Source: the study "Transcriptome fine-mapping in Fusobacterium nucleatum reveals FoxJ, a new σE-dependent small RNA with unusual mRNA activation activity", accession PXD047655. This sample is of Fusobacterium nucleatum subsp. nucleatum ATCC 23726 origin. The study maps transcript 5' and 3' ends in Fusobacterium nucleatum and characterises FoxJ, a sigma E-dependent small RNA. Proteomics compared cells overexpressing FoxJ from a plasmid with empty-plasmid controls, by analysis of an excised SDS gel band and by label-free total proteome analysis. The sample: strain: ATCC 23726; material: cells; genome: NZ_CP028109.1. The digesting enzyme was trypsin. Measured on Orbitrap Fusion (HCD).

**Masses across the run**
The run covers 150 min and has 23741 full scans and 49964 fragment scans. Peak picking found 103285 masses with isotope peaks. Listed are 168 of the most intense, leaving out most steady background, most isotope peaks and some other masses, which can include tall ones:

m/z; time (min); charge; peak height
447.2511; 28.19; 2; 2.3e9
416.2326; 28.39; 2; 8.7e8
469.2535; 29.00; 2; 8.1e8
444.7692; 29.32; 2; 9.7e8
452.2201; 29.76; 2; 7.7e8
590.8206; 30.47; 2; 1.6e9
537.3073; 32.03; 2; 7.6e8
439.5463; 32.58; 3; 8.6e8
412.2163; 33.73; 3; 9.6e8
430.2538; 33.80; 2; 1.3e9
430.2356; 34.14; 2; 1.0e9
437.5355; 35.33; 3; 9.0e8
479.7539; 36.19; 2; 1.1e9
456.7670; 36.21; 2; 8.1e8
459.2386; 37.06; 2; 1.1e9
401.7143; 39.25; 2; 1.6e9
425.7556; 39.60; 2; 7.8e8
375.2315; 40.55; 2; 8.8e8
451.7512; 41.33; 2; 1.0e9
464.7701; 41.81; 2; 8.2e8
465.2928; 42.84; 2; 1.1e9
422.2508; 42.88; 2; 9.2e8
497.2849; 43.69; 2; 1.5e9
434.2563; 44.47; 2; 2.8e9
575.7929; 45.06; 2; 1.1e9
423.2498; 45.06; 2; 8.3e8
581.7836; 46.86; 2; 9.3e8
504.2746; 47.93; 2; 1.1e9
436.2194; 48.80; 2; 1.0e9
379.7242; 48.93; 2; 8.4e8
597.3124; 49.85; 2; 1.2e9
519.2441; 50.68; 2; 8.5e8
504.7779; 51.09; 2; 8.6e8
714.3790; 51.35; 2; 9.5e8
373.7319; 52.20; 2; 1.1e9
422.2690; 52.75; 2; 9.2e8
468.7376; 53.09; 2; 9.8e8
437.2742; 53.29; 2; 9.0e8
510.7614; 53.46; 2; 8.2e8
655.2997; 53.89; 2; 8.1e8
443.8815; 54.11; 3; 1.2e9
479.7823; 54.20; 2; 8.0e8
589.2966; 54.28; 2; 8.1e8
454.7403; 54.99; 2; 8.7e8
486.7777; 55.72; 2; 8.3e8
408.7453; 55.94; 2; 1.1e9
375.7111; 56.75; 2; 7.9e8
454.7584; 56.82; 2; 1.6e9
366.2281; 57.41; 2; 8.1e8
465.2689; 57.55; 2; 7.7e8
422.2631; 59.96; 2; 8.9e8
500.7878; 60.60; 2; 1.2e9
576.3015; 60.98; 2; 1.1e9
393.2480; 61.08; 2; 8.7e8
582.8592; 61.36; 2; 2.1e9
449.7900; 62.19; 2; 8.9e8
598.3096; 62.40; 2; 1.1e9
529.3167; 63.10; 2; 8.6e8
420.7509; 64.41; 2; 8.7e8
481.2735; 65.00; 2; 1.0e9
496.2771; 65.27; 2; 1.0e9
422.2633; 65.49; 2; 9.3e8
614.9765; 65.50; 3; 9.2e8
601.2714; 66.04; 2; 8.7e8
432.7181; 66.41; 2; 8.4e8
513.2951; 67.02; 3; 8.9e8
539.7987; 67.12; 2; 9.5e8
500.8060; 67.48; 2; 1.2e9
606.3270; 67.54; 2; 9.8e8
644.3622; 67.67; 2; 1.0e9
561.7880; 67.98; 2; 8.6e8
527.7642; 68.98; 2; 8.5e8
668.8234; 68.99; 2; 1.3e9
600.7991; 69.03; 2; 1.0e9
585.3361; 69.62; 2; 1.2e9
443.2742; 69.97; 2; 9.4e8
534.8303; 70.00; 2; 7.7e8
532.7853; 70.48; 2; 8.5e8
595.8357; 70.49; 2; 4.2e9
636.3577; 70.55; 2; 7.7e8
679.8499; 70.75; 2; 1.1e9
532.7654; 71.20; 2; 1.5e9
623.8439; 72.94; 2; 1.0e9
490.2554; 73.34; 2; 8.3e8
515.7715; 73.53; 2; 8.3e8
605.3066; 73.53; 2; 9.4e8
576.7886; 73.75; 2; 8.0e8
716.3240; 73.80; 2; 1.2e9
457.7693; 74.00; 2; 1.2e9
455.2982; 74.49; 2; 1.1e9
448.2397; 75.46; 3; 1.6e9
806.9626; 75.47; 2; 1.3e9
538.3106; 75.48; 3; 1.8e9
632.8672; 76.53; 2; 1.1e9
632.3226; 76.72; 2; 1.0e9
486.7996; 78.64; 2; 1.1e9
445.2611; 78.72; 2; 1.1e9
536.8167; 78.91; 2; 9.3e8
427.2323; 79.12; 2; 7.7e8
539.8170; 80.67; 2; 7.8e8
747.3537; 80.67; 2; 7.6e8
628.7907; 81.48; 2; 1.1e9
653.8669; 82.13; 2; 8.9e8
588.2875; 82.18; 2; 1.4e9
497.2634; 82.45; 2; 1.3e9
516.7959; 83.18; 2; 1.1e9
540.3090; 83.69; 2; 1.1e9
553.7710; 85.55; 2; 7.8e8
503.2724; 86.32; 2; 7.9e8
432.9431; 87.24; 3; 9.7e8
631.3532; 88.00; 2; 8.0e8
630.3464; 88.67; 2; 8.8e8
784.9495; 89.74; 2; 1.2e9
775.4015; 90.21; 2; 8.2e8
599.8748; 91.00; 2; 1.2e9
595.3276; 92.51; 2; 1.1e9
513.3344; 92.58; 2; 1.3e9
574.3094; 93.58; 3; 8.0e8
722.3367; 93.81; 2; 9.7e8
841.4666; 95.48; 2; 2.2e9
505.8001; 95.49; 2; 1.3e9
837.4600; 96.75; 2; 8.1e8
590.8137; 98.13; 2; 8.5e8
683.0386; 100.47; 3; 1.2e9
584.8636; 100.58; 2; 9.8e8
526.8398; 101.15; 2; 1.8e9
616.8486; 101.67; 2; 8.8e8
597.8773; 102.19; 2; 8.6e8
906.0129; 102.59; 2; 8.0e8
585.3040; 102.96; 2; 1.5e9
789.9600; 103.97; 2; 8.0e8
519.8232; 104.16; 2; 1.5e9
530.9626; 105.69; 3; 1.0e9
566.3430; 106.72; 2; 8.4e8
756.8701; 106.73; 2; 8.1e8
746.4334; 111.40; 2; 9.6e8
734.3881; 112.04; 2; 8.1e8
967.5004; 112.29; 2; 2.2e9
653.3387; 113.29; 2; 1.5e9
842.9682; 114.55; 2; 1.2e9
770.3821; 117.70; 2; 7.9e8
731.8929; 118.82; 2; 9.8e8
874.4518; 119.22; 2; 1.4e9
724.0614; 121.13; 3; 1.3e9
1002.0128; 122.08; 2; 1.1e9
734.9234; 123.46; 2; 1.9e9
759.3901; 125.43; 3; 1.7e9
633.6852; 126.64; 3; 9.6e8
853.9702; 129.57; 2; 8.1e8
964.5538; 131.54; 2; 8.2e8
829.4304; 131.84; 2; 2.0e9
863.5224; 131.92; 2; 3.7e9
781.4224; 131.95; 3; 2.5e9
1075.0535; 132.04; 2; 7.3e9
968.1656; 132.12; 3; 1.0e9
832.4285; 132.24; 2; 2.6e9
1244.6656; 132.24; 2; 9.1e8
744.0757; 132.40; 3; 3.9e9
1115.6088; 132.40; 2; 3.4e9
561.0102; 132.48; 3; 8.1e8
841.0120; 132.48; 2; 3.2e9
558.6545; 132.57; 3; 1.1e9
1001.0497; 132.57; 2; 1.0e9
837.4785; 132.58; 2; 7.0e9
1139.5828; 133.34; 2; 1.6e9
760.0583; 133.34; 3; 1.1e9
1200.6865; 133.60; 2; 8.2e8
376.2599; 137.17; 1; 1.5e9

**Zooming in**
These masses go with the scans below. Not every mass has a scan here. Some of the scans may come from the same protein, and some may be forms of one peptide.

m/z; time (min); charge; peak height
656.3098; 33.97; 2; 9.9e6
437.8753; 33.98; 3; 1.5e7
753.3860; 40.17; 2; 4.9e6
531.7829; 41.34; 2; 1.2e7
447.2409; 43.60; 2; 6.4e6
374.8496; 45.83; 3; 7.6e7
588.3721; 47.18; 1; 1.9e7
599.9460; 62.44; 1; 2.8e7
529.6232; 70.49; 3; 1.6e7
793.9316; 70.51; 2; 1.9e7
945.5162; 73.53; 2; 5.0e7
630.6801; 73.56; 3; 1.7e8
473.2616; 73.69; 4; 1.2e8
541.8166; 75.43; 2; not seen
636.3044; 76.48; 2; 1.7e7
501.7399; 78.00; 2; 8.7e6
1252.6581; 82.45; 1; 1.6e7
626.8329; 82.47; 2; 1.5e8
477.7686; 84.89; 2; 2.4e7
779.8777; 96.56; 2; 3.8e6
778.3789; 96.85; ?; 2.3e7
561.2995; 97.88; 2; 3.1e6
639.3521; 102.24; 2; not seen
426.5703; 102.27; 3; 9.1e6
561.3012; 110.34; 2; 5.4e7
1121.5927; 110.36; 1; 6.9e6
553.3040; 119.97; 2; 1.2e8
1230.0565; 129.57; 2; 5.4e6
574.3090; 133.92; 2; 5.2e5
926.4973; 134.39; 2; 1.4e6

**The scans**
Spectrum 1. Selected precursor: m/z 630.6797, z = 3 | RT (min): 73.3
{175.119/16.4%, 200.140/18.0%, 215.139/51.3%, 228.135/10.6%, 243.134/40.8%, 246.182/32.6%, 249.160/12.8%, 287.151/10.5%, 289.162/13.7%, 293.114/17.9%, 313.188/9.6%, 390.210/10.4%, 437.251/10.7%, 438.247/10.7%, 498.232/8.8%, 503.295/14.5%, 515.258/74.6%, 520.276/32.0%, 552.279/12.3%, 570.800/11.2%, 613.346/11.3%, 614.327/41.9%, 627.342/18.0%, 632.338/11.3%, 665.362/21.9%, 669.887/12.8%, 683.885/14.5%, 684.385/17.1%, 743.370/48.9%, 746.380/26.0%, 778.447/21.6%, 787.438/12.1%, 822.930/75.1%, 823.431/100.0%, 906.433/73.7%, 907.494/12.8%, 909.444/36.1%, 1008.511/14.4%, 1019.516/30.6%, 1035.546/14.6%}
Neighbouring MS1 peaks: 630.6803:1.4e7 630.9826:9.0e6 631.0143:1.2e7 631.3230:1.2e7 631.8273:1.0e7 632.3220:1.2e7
Labelled peaks: y2 +VK (246.18); b9^2 (520.28); b10^2 +T (570.80); b11^2 +L (627.34); b12^2 +I (683.89); b14^2 +YD (822.93); b2-NH3 (287.15); b8-NH3 (907.49); b12^2+i (684.39); b14^2+i (823.43)
Interpretation: FRNPVRPGDTLIYDVK
Conf.: 0.90
Runners-up: n/a
Source protein: 3-hydroxyacyl-[acyl-carrier-protein] dehydratase FabZ (fabZ, D5RAK3)

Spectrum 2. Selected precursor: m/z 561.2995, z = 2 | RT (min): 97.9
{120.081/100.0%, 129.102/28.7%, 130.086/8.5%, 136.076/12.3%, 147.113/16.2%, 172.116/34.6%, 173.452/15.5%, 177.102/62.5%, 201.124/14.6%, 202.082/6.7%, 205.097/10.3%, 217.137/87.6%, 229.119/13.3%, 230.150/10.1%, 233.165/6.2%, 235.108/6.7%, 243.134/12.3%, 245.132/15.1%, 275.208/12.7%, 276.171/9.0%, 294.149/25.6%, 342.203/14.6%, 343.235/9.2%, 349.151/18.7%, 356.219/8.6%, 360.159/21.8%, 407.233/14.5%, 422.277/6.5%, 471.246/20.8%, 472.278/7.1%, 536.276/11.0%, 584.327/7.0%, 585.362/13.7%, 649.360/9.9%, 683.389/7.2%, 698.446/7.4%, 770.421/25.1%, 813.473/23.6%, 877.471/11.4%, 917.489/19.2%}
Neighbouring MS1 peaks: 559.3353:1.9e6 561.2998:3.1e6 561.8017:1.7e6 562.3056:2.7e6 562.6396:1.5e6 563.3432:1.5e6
Labelled peaks: y1 +K (147.11); y2 +M(ox) (294.15); y3 +I (407.23); y4 +E (536.28); y5 +L (649.36); y7 +DI (877.47); b2 +ML (245.13); b3 +D (360.16); y1-H2O (129.10); y1-NH3 (130.09); y2-CH4SO (230.15); y3-CH4SO (343.24); y4-CH4SO (472.28); y5-CH4SO (585.36); y6-CH4SO (698.45); y7-CH4SO (813.47); a2 (217.14); int. LDI (342.20); int. ILE (356.22); int. DILE (471.25)
Interpretation: MLDILEIM(ox)K
Conf.: 0.99
Runners-up: n/a
Source protein: 3-hydroxyacyl-[acyl-carrier-protein] dehydratase FabZ (fabZ, D5RAK3)
Likely also present: GFFSNFFKK (2+, m/z 561.29): b2 (205.10); y2 (275.21); y3 (422.28); y5 (683.39); y6 (770.42); y7 (917.49)

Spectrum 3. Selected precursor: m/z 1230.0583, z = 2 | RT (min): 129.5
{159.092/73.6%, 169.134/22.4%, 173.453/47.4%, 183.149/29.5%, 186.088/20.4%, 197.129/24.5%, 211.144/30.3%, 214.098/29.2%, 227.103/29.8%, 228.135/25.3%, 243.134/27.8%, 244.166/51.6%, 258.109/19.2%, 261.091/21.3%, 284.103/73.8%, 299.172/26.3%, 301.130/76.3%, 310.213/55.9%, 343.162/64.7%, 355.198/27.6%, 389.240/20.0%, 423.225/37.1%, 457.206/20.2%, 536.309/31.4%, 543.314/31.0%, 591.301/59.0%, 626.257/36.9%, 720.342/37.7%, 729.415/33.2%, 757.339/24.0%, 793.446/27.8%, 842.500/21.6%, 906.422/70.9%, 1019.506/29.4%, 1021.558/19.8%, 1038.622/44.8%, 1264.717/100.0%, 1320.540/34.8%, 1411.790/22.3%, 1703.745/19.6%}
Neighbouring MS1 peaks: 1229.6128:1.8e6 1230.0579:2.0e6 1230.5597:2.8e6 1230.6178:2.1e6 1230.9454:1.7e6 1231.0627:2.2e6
Labelled peaks: y3 +LEK (389.24); y5 +SD (591.30); y6 +E (720.34); y7 +W (906.42); y8 +I (1019.51); y13 (1703.75); b2 +WN (301.13); b2-NH3 (284.10); b5-NH3 (626.26); int. LND (343.16); int. NLND (457.21); immonium W (159.09)
Interpretation: WNLNDIYENYDIWESDLEK
Conf.: 0.90
Runners-up: n/a
Source protein: Oligopeptidase F (pepF, D5REC7)

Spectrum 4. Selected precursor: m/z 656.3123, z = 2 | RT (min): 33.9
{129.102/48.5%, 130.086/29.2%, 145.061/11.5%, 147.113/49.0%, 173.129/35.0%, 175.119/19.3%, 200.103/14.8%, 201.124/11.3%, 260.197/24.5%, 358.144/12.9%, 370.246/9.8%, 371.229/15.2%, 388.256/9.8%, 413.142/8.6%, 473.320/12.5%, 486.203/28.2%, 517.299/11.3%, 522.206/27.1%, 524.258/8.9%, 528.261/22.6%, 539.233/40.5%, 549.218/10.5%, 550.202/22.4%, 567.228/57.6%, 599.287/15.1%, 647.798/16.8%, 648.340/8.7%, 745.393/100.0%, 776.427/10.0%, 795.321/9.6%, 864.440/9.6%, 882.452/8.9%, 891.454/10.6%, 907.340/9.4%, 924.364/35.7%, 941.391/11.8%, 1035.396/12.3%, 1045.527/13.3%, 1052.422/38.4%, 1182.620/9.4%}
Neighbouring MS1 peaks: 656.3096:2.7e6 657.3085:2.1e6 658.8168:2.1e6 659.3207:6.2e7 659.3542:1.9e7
Labelled peaks: y1 +K (147.11); y2 +L (260.20); y3 +Q (388.26); y4 +E (517.30); y5 +M (648.34); y6 +P (745.39); y7 +H (882.45); b2 +SG (145.06); b6 (567.23); b8 +PM (795.32); b9 +E (924.36); b10 +Q (1052.42); y1-H2O (129.10); y1-NH3 (130.09); y3-H2O (370.25); y3-NH3 (371.23); y7-H2O (864.44); b5-NH3 (413.14); b6-H2O (549.22); b6-NH3 (550.20); b9-NH3 (907.34); b10-NH3 (1035.40); a6 (539.23); parent-NH3^2 (647.80); int. PME (358.14); int. PMEQ (486.20); int. PMEQL (599.29)
Interpretation: SGGNNHPMEQLK
Conf.: 0.99
Runners-up: n/a
Source protein: Oligopeptidase F (pepF, D5REC7)

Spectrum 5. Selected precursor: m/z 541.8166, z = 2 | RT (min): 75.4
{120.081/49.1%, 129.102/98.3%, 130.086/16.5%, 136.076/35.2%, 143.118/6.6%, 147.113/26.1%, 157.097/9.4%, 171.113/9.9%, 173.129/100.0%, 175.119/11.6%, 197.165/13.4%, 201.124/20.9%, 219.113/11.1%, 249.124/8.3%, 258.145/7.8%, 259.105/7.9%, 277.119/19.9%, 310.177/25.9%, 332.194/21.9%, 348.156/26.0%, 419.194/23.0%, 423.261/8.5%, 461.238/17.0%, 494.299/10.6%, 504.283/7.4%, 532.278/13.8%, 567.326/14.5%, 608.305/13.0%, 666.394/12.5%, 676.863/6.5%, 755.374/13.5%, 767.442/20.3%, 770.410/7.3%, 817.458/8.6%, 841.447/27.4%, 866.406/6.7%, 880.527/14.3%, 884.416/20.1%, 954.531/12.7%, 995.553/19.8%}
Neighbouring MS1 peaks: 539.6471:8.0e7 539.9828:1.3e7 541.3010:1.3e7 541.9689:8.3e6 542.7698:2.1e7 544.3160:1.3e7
Labelled peaks: y1 +K (147.11); y2 +Y (310.18); y3 +L (423.26); y4 +A (494.30); y6 +FE (770.41); y7 +A (841.45); y8 +L (954.53); y1-H2O (129.10); y1-NH3 (130.09); int. AFE (348.16); int. AFEA (419.19); immonium F (120.08); immonium Y (136.08)
Interpretation: KLAFEALYK
Conf.: 0.99
Runners-up: n/a
Source protein: Oligopeptidase F (pepF, D5REC7)
Likely also present: SIEFFEGQK (2+, m/z 542.77): b2 (201.12); y3 (332.19); y4 (461.24); y5 (608.31); y6 (755.37); y7 (884.42)

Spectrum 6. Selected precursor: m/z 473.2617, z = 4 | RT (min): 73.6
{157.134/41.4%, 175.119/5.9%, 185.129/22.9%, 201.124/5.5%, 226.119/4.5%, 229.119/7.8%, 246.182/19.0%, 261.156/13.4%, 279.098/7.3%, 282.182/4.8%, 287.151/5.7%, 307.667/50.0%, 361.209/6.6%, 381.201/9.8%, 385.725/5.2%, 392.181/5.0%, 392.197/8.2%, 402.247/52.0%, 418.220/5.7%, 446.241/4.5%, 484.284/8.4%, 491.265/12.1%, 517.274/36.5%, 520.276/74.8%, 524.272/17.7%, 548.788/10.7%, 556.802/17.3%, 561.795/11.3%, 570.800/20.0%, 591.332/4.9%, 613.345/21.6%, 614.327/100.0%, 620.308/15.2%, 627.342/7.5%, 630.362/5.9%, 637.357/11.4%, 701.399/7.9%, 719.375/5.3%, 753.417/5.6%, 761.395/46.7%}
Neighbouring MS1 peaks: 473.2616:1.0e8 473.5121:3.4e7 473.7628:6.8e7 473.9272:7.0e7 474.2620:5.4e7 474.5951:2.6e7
Same neutral mass as scan 1, at another charge and at about the same time. Shared peaks include that scan's b9^2, b10^2, b11^2 and y2.
Labelled peaks: y2 +VK (246.18); y3 +D (361.21); y4 +Y (524.27); y5 +I (637.36); b3 +FRN (418.22); b6^2 +PVR (385.73); b9^2 +PGD (520.28); b10^2 +T (570.80); b11^2 +L (627.34); b2-NH3 (287.15); b6-NH3 (753.42); b10-H2O^2 (561.80); int. IYD (392.18)
Interpretation: FRNPVRPGDTLIYDVK
Conf.: 0.99
Runners-up: n/a
Source protein: 3-hydroxyacyl-[acyl-carrier-protein] dehydratase FabZ (fabZ, D5RAK3)
Likely also present: GKYPLAAVEVMNK (3+, m/z 473.93): y2 (261.16); y3 (392.20); b4 (446.24); y4 (491.27); y5 (620.31); b6 (630.36); b7 (701.40); y6 (719.38)

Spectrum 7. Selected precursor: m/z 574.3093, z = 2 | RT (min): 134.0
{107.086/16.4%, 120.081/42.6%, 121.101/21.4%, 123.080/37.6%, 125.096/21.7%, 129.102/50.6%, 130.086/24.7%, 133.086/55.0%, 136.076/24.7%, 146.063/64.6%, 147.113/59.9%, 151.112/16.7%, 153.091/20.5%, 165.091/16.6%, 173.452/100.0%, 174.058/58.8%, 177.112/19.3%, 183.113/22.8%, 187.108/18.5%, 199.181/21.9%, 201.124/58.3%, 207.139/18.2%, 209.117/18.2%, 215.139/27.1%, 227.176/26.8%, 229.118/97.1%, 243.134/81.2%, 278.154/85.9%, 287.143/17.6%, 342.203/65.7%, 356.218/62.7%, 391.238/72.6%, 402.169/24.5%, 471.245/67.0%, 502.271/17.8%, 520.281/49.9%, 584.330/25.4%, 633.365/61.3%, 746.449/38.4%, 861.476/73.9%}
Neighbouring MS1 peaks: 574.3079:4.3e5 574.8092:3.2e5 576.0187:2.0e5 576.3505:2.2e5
Labelled peaks: y1 +K (147.11); y2 +M (278.15); y3 +I (391.24); y4 +E (520.28); y5 +L (633.37); y6 +I (746.45); y7 +D (861.48); b1 +(ac)-M (174.06); b2 +L (287.14); b3 +D (402.17); y1-H2O (129.10); y1-NH3 (130.09); y4-H2O (502.27); a1 (146.06); int. LDI (342.20); int. ILE (356.22); int. DILE (471.25)
Interpretation: (ac)-MLDILEIMK
Conf.: 0.99
Runners-up: n/a
Source protein: 3-hydroxyacyl-[acyl-carrier-protein] dehydratase FabZ (fabZ, D5RAK3)

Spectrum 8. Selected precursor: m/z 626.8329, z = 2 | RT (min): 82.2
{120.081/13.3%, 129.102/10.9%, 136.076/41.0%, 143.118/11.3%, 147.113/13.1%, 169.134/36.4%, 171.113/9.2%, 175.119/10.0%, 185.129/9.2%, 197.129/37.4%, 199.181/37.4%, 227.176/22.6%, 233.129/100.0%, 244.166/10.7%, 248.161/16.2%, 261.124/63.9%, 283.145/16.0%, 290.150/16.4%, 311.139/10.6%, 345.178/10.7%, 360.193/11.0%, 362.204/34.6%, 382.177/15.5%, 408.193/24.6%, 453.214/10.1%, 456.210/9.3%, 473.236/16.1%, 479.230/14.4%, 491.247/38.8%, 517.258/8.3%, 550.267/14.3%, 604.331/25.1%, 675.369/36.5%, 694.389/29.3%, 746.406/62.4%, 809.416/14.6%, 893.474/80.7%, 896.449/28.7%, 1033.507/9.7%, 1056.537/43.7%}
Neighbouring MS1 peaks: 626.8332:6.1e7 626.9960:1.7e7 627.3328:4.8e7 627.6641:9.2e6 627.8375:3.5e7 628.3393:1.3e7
Labelled peaks: y1 +K (147.11); y2 +T (248.16); y3 +N (362.20); y4 +E (491.25); y5 +I (604.33); y6 +A (675.37); y7 +A (746.41); y8 +F (893.47); y9 +Y (1056.54); b2 +VP (197.13); b3 +Y (360.19); y1-H2O (129.10); y3-NH3 (345.18); y4-H2O (473.24); a2 (169.13); int. AI (185.13); int. PY-CO (233.13); int. PY (261.12); int. YF-CO (283.15); int. FAA (290.15); int. YF (311.14); int. YFA (382.18); int. PYF (408.19); int. YFAA (453.21); int. PYFA (479.23); int. PYFAA (550.27); immonium F (120.08); immonium Y (136.08)
Interpretation: VPYFAAIENTK
Conf.: 0.99
Runners-up: n/a
Source protein: 3-hydroxyacyl-[acyl-carrier-protein] dehydratase FabZ (fabZ, D5RAK3)

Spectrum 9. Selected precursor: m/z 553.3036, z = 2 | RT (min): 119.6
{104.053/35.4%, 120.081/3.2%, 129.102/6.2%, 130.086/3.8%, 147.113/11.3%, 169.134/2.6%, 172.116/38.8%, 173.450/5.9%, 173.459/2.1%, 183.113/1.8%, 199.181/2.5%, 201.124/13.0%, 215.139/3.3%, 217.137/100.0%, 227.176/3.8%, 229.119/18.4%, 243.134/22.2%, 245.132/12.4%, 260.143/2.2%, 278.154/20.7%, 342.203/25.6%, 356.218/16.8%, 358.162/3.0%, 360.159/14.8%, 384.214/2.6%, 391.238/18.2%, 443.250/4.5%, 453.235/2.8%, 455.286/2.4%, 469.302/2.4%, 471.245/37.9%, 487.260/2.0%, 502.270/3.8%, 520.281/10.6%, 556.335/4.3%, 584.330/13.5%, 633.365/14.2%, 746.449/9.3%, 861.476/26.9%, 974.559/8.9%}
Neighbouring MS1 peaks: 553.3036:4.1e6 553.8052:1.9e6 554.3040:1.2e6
Compared with scan 2, the neutral mass is about 15.99 Da lighter. Recurring here: scan 2's b2, b3 and y1. Shifted by that mass: scan 2's y2 to 278.15, y3 to 391.24, y4 to 520.28, y5 to 633.37, y7 to 861.48.
Labelled peaks: y1 +K (147.11); y2 +M (278.15); y3 +I (391.24); y4 +E (520.28); y5 +L (633.37); y6 +I (746.45); y7 +D (861.48); y8 +L (974.56); b2 +ML (245.13); b3 +D (360.16); y1-H2O (129.10); y1-NH3 (130.09); y2-H2O (260.14); y4-H2O (502.27); a2 (217.14); int. IL-CO (199.18); int. LD-CO (201.12); int. LE-CO (215.14); int. IL (227.18); int. LD (229.12); int. LE (243.13); int. LDI (342.20); int. ILE (356.22); int. LDIL (455.29); int. ILEI (469.30); int. DILE (471.25); int. LEIM (487.26); immonium M (104.05)
Interpretation: MLDILEIMK
Conf.: 0.99
Runners-up: n/a
Source protein: 3-hydroxyacyl-[acyl-carrier-protein] dehydratase FabZ (fabZ, D5RAK3)

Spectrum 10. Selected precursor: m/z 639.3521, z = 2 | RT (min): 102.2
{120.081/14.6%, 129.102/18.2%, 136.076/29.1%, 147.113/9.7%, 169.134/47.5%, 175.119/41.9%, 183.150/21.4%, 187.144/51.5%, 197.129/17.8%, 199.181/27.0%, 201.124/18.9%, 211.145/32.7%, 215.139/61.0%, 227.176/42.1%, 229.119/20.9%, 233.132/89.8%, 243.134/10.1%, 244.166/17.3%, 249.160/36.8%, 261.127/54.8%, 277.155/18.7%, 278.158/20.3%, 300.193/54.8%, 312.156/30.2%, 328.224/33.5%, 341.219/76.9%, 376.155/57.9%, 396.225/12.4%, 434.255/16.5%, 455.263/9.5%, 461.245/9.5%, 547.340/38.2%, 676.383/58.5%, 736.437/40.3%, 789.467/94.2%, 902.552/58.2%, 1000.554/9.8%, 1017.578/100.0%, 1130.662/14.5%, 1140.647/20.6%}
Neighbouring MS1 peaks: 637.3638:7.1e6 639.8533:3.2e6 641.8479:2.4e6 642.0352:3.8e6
Labelled peaks: y1 +R (175.12); y3 +MK (434.26); y4 +I (547.34); y5 +E (676.38); y6 +L (789.47); y7 +I (902.55); y8 +D (1017.58); y9 +L (1130.66); b2 +M(ox)L (261.13); b3 +D (376.16); y8-NH3 (1000.55); b2-CH4SO (197.13); b3-CH4SO (312.16); a2 (233.13); int. IL-CO (199.18); int. LD-CO (201.12); int. LE-CO (215.14); int. IL (227.18); int. LD (229.12); int. LE (243.13)
Interpretation: M(ox)LDILEIMKR
Conf.: 0.99
Runners-up: n/a
Source protein: 3-hydroxyacyl-[acyl-carrier-protein] dehydratase FabZ (fabZ, D5RAK3)

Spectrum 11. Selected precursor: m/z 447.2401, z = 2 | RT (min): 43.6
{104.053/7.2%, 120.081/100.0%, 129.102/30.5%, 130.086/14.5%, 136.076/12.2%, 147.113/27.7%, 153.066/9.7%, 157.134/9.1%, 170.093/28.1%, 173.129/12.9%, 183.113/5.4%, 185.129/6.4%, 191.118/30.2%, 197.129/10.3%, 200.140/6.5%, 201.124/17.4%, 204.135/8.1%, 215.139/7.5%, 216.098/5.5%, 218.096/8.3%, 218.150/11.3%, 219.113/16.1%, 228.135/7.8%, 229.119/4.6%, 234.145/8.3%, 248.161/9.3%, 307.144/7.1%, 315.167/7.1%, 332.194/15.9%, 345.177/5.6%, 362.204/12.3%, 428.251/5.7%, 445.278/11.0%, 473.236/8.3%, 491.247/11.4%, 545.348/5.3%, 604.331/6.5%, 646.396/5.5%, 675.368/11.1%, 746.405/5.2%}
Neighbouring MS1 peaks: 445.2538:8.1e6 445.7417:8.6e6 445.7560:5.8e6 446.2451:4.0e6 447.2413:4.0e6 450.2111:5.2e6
Compared with scan 8, this peptide measures about 359.19 Da lighter. Shared peaks include that scan's y1, y2, y3, y4, y5, y6 and y7.
Labelled peaks: y1 +K (147.11); y2 +T (248.16); y3 +N (362.20); y4 +E (491.25); y5 +I (604.33); y6 +A (675.37); y7 +A (746.41); b2 +FA (219.11); y1-H2O (129.10); y1-NH3 (130.09); y3-NH3 (345.18); y4-H2O (473.24); a2 (191.12); int. AI-CO (157.13); int. AI (185.13); int. NT (216.10); immonium F (120.08)
Interpretation: FAAIENTK
Conf.: 0.99
Runners-up: n/a
Source protein: 3-hydroxyacyl-[acyl-carrier-protein] dehydratase FabZ (fabZ, D5RAK3)

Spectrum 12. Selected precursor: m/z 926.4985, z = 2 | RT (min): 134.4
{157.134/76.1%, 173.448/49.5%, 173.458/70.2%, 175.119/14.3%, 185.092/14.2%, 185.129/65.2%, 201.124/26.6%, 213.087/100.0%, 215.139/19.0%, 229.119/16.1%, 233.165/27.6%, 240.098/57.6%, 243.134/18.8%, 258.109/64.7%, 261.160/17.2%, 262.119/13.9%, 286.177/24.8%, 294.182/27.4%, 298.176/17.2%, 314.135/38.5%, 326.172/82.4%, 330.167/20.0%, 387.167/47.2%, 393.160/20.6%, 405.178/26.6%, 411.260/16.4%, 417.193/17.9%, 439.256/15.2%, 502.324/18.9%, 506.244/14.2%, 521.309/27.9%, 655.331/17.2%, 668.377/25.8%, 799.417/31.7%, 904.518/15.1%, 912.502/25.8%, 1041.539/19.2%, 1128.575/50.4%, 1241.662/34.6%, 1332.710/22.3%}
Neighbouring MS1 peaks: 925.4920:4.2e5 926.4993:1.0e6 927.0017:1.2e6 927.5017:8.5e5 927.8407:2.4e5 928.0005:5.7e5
Labelled peaks: y2 +FK (294.18); y4 +NL (521.31); y5 +F (668.38); y6 +M (799.42); y7 +I (912.50); y8 +E (1041.54); y9 +S (1128.58); y10 +L (1241.66); b2 +AI (185.13); b3 +T (286.18); a2 (157.13); int. TPD (314.14); int. PDI (326.17); int. LSE (330.17); int. MFN (393.16); int. PDIL (439.26); int. IMFN (506.24); int. PDILSE (655.33)
Interpretation: AITPDILSEIMFNLFK
Conf.: 0.99
Runners-up: n/a
Source protein: Oligopeptidase F (pepF, D5REC7)
Likely also present: EQFIADLEAMTVLELK (2+, m/z 925.48): b2 (258.11); b3 (405.18); y4 (502.32); y8 (904.52); y12 (1332.71)

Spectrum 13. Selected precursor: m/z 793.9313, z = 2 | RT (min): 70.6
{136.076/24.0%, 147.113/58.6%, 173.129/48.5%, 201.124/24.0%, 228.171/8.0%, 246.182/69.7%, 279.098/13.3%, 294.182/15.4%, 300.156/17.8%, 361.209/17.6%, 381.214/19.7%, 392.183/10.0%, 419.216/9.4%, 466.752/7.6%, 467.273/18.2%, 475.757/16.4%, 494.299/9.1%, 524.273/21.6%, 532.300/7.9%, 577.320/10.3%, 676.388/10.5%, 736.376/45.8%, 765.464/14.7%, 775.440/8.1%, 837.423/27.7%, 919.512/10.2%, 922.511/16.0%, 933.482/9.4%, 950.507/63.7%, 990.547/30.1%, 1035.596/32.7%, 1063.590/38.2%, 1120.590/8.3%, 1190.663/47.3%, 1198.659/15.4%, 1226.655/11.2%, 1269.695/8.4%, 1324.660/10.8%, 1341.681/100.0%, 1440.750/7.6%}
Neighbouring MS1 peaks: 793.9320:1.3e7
Compared with scan 1, the neutral mass is about 303.17 Da lighter. Recurring here: that scan's y2. Moved by the same mass, divided by the ion's charge: scan 1's b10^2 to 419.22 (b8^2 here), b11^2 to 475.76 (b9^2 here), b12^2 to 532.30 (b10^2 here).
Labelled peaks: y1 +K (147.11); y2 +V (246.18); y3 +D (361.21); y4 +Y (524.27); y10 (1120.59); b4 (467.27); b7 +PGD (736.38); b8 +T (837.42); b8^2 (419.22); b9 +L (950.51); b9^2 (475.76); b10 +I (1063.59); b10^2 (532.30); b11 +Y (1226.66); b12 +D (1341.68); b13 +V (1440.75); y2-H2O (228.17); b9-NH3 (933.48); b9-H2O^2 (466.75); b12-NH3 (1324.66); a9 (922.51); a10 (1035.60); a11 (1198.66); int. YD (279.10); int. IYD (392.18); immonium Y (136.08)
Interpretation: NPVRPGDTLIYDVK
Conf.: 0.99
Runners-up: n/a
Source protein: 3-hydroxyacyl-[acyl-carrier-protein] dehydratase FabZ (fabZ, D5RAK3)

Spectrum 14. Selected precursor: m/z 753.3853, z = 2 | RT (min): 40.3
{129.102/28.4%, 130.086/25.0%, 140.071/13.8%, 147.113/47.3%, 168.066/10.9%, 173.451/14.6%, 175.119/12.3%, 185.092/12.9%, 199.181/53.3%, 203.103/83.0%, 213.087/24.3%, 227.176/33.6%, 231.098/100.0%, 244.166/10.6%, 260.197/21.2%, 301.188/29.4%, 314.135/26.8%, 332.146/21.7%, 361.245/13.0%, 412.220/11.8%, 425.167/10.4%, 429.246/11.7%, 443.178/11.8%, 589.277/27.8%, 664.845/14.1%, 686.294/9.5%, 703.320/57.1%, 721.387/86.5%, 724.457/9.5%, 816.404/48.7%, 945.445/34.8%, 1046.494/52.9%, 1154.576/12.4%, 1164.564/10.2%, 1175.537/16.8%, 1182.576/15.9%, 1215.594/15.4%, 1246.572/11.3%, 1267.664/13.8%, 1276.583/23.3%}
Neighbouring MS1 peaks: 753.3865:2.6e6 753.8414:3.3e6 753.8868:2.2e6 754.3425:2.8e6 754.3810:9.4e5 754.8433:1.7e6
Labelled peaks: y1 +K (147.11); y2 +I (260.20); y3 +T (361.25); b2 +IL (227.18); b10 (1246.57); y1-H2O (129.10); y1-NH3 (130.09); y10-CH4SO (1215.59); b10-CH4SO (1182.58); a2 (199.18); parent-CH4SO^2 (721.39)
Interpretation: ILEM(ox)DRENQTIK
Conf.: 0.90
Runners-up: n/a
Source protein: 3-hydroxyacyl-[acyl-carrier-protein] dehydratase FabZ (fabZ, D5RAK3)
Likely also present: TETETEINC(cam)QGPK (2+, m/z 753.84): b2 (231.10); y2 (244.17); y3 (301.19); b3 (332.15); y4 (429.25); y5 (589.28); y6 (703.32); y7 (816.40); y8 (945.45); y9 (1046.49); y10 (1175.54); y11 (1276.58)

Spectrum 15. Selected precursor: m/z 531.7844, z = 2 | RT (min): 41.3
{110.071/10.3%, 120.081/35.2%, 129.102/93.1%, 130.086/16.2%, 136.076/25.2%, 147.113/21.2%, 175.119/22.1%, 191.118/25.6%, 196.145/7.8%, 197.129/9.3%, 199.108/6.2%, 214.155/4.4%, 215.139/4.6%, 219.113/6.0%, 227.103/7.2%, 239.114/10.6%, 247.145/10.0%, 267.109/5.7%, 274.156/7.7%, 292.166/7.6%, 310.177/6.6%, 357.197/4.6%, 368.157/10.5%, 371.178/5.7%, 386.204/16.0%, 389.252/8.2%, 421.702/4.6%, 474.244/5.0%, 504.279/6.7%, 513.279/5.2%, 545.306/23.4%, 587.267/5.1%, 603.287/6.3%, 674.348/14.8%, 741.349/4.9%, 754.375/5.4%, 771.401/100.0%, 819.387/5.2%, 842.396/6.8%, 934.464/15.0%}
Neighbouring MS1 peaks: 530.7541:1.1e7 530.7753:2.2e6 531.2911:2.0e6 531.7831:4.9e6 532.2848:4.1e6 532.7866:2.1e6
Labelled peaks: y1 +R (175.12); y4 +LQE (545.31); y5 +E (674.35); y6 +P (771.40); y6^2 (386.20); y7 +Y (934.46); b2 +KY (292.17); y6-NH3 (754.38); b2-H2O (274.16); immonium Y (136.08)
Interpretation: KYPELQER
Conf.: 0.99
Runners-up: n/a
Source protein: Oligopeptidase F (pepF, D5REC7)

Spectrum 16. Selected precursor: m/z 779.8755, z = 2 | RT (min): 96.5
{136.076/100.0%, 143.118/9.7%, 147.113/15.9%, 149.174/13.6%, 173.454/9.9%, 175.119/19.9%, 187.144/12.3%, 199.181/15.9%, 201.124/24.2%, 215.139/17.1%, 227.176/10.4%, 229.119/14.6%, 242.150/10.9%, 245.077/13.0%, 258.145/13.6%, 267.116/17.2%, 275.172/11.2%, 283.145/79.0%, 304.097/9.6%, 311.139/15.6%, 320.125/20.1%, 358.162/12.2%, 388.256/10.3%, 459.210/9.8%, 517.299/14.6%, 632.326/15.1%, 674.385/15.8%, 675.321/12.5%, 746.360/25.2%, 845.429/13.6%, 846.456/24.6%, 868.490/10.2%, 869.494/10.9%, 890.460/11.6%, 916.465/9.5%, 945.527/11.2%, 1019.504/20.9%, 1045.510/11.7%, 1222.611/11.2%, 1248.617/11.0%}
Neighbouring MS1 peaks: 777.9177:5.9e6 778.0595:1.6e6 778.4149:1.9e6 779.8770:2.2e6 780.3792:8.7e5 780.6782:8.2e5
Labelled peaks: y1 +K (147.11); y2 +Q (275.17); y3 +L (388.26); y4 +E (517.30); y5 +D (632.33); y7 +TI (846.46); y8 +V (945.53); y11 +GDM (1248.62); b2 +YF (311.14); y2-NH3 (258.15); a2 (283.15); int. TI-CO (187.14); int. VT (201.12); int. TI (215.14); int. ID (229.12); int. LQ (242.15); int. DE (245.08); int. GDM (304.10); int. FGD (320.13); int. IDE (358.16); int. TIDE (459.21); immonium Y (136.08)
Interpretation: YFGDMVTIDELQK
Conf.: 0.99
Runners-up: n/a
Source protein: Oligopeptidase F (pepF, D5REC7)

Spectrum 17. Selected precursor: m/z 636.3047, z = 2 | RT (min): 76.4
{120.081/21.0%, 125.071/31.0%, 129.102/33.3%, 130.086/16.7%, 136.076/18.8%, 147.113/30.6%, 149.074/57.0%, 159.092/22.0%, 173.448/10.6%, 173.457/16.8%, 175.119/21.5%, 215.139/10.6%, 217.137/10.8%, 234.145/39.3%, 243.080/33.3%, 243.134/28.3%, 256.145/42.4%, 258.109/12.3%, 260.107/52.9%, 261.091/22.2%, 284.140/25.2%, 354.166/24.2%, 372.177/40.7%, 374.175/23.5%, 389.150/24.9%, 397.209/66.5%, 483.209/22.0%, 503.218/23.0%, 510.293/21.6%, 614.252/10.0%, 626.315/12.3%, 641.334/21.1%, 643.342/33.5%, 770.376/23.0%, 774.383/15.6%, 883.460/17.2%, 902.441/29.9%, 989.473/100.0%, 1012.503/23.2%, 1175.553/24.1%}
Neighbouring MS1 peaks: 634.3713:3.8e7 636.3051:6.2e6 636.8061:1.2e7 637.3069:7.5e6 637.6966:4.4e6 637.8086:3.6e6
Labelled peaks: y1 +K (147.11); y2 +S (234.15); y3 +Y (397.21); y4 +I (510.29); y5 +M (641.33); y6 +E (770.38); y7 +I (883.46); y8 +E (1012.50); b2 +MQ (260.11); b3 +E (389.15); y1-H2O (129.10); y1-NH3 (130.09); b2-NH3 (243.08); b5-NH3 (614.25); int. EIE-H2O (354.17); int. EIE (372.18); int. IEM (374.18); int. EIEM (503.22); immonium Y (136.08)
Interpretation: MQEIEMIYSK
Conf.: 0.99
Runners-up: n/a
Source protein: Oligopeptidase F (pepF, D5REC7)

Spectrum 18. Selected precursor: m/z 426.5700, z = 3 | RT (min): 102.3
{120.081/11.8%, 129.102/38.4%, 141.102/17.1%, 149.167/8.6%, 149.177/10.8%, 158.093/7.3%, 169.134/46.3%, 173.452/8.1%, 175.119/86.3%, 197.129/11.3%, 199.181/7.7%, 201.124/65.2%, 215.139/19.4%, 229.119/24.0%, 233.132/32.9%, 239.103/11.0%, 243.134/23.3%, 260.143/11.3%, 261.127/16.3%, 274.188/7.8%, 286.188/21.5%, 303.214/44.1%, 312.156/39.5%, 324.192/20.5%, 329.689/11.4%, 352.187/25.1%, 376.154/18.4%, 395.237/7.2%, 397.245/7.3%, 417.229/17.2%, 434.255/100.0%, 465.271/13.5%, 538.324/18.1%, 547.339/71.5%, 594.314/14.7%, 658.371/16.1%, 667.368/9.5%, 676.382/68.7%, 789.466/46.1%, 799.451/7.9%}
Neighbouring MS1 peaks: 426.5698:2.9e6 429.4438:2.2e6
The same neutral mass as scan 10, at another charge and at about the same time. The peaks in common include that scan's b2, b3, y1, y3, y4, y5 and y6.
Labelled peaks: y1 +R (175.12); y2 +K (303.21); y3 +M (434.26); y4 +I (547.34); y5 +E (676.38); y6 +L (789.47); y6^2 (395.24); b2 +M(ox)L (261.13); b3 +D (376.15); y1-NH3 (158.09); y2-NH3 (286.19); y3-NH3 (417.23); y5-H2O (658.37); y5-H2O^2 (329.69); b2-CH4SO (197.13); b3-CH4SO (312.16); b5-CH4SO (538.32); b6-CH4SO (667.37); a2 (233.13); int. LD-CO (201.12); int. LE-CO (215.14); int. LD (229.12); int. LE (243.13); int. MK (260.14)
Interpretation: M(ox)LDILEIMKR
Conf.: 0.99
Runners-up: n/a
Source protein: 3-hydroxyacyl-[acyl-carrier-protein] dehydratase FabZ (fabZ, D5RAK3)

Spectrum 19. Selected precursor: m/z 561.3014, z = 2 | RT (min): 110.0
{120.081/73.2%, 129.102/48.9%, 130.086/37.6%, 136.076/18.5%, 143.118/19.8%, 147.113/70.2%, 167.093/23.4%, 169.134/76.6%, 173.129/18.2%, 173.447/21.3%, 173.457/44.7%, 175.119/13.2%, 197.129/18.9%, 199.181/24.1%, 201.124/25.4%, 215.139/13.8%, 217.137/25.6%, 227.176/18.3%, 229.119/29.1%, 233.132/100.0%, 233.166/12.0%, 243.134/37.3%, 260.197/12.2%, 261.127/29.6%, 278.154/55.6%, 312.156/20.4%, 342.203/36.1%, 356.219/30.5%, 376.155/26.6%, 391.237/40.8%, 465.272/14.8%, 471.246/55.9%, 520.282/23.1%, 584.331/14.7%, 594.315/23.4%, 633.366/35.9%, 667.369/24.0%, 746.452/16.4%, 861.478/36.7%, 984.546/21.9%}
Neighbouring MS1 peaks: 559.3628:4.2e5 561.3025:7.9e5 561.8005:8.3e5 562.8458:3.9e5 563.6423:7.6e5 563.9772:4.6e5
Relative to scan 9, the neutral mass is about 16.00 Da heavier. The peaks in common include scan 9's y1, y2, y3, y4, y5, y6 and y7. Shifted by that mass: that scan's b2 to 261.13, b3 to 376.16.
Labelled peaks: y1 +K (147.11); y2 +M (278.15); y3 +I (391.24); y4 +E (520.28); y5 +L (633.37); y6 +I (746.45); y7 +D (861.48); b2 +M(ox)L (261.13); b3 +D (376.16); y1-H2O (129.10); y1-NH3 (130.09); b2-CH4SO (197.13); b3-CH4SO (312.16); b6-CH4SO (667.37); a2 (233.13); int. LDI (342.20); int. ILE (356.22); int. DILE (471.25)
Interpretation: M(ox)LDILEIMK
Conf.: 0.99
Runners-up: n/a
Source protein: 3-hydroxyacyl-[acyl-carrier-protein] dehydratase FabZ (fabZ, D5RAK3)

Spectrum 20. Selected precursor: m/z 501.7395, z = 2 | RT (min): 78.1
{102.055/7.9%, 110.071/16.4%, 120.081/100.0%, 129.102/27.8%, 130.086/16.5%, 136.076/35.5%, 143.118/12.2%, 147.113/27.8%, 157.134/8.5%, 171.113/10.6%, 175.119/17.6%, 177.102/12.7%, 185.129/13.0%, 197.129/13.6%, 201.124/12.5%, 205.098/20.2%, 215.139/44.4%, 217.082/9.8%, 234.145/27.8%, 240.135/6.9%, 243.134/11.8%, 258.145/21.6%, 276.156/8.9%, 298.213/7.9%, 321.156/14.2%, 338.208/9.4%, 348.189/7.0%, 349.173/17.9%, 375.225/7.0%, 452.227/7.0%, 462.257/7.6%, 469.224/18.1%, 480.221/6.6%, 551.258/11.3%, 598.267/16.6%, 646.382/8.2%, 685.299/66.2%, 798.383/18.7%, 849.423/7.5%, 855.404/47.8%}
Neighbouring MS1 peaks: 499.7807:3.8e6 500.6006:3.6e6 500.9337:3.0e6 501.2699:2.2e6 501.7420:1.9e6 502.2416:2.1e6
Labelled peaks: y1 +R (175.12); y3 +MY (469.22); y4 +E (598.27); y5 +S (685.30); y6 +L (798.38); y7 +G (855.40); b2 +FG (205.10); y2-NH3 (321.16); a2 (177.10); int. GL-CO (143.12); int. GL (171.11); int. LS (201.12); int. SE (217.08); int. GLS-H2O (240.14); int. GLS (258.15); immonium E (102.06); immonium F (120.08); immonium Y (136.08)
Interpretation: FGLSEMYR
Conf.: 0.99
Runners-up: n/a
Source protein: Oligopeptidase F (pepF, D5REC7)

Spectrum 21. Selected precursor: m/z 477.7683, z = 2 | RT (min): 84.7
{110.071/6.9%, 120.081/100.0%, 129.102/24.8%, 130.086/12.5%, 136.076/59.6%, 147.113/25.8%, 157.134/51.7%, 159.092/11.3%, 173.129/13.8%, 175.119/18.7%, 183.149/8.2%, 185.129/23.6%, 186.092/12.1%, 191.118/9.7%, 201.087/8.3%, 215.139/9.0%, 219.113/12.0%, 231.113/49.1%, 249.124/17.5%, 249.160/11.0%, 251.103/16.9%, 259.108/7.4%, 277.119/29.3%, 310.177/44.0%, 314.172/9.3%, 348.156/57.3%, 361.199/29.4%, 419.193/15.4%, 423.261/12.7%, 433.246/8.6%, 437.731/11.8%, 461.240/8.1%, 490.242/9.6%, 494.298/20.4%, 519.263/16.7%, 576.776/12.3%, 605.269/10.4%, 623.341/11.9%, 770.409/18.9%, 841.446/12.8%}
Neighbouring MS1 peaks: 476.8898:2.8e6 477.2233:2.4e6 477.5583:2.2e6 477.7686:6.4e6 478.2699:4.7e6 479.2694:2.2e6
Compared with scan 5, this peptide measures about 128.10 Da lighter. Recurring here: scan 5's y1, y2, y3, y4, y6 and y7.
Labelled peaks: y1 +K (147.11); y2 +Y (310.18); y3 +L (423.26); y4 +A (494.30); y5 +E (623.34); y6 +F (770.41); y7 +A (841.45); b2 +LA (185.13); b4 +FE (461.24); y1-H2O (129.10); y1-NH3 (130.09); a2 (157.13); a4 (433.25); int. AF-CO (191.12); int. EA (201.09); int. AF (219.11); int. FE-CO (249.12); int. FE-H2O (259.11); int. FE (277.12); int. EAL (314.17); int. AFE (348.16); int. AFEA (419.19); immonium F (120.08); immonium Y (136.08)
Interpretation: LAFEALYK
Conf.: 0.99
Runners-up: n/a
Source protein: Oligopeptidase F (pepF, D5REC7)

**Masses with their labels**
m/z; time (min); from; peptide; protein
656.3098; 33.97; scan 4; SGGNNHPMEQLK; pepF
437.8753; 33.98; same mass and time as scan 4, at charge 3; SGGNNHPMEQLK; pepF
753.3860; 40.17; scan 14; ILEM(ox)DRENQTIK; fabZ
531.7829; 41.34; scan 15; KYPELQER; pepF
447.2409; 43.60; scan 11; FAAIENTK; fabZ
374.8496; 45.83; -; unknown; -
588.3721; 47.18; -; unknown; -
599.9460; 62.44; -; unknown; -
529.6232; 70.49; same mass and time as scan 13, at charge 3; NPVRPGDTLIYDVK; fabZ
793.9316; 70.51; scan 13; NPVRPGDTLIYDVK; fabZ
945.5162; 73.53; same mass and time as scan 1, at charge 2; FRNPVRPGDTLIYDVK; fabZ
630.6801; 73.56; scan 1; FRNPVRPGDTLIYDVK; fabZ
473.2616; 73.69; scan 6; FRNPVRPGDTLIYDVK; fabZ
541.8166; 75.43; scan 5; KLAFEALYK; pepF
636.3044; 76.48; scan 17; MQEIEMIYSK; pepF
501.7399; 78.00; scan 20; FGLSEMYR; pepF
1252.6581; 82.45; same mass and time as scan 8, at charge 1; VPYFAAIENTK; fabZ
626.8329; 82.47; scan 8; VPYFAAIENTK; fabZ
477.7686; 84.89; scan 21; LAFEALYK; pepF
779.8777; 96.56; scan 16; YFGDMVTIDELQK; pepF
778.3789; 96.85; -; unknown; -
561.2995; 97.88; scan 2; MLDILEIM(ox)K; fabZ
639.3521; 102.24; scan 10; M(ox)LDILEIMKR; fabZ
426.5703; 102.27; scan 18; M(ox)LDILEIMKR; fabZ
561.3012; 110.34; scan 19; M(ox)LDILEIMK; fabZ
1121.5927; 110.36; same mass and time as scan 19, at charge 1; M(ox)LDILEIMK; fabZ
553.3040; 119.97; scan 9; MLDILEIMK; fabZ
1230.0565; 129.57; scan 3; WNLNDIYENYDIWESDLEK; pepF
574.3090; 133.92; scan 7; (ac)-MLDILEIMK; fabZ
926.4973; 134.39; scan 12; AITPDILSEIMFNLFK; pepF

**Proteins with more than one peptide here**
- Scans 1, 2, 6, 7, 8, 9, 10, 11, 13, 14, 18 and 19: 7 peptides of 3-hydroxyacyl-[acyl-carrier-protein] dehydratase FabZ (fabZ, D5RAK3). These scans cover residues 1-10, 23-34 and 81-107 of its 141 residues.
- Scans 3, 4, 5, 12, 15, 16, 17, 20 and 21: 9 peptides of Oligopeptidase F (pepF, D5REC7). These scans cover residues 13-31, 91-100, 126-133, 135-142, 212-220, 475-490, 492-504 and 553-564 of its 600 residues.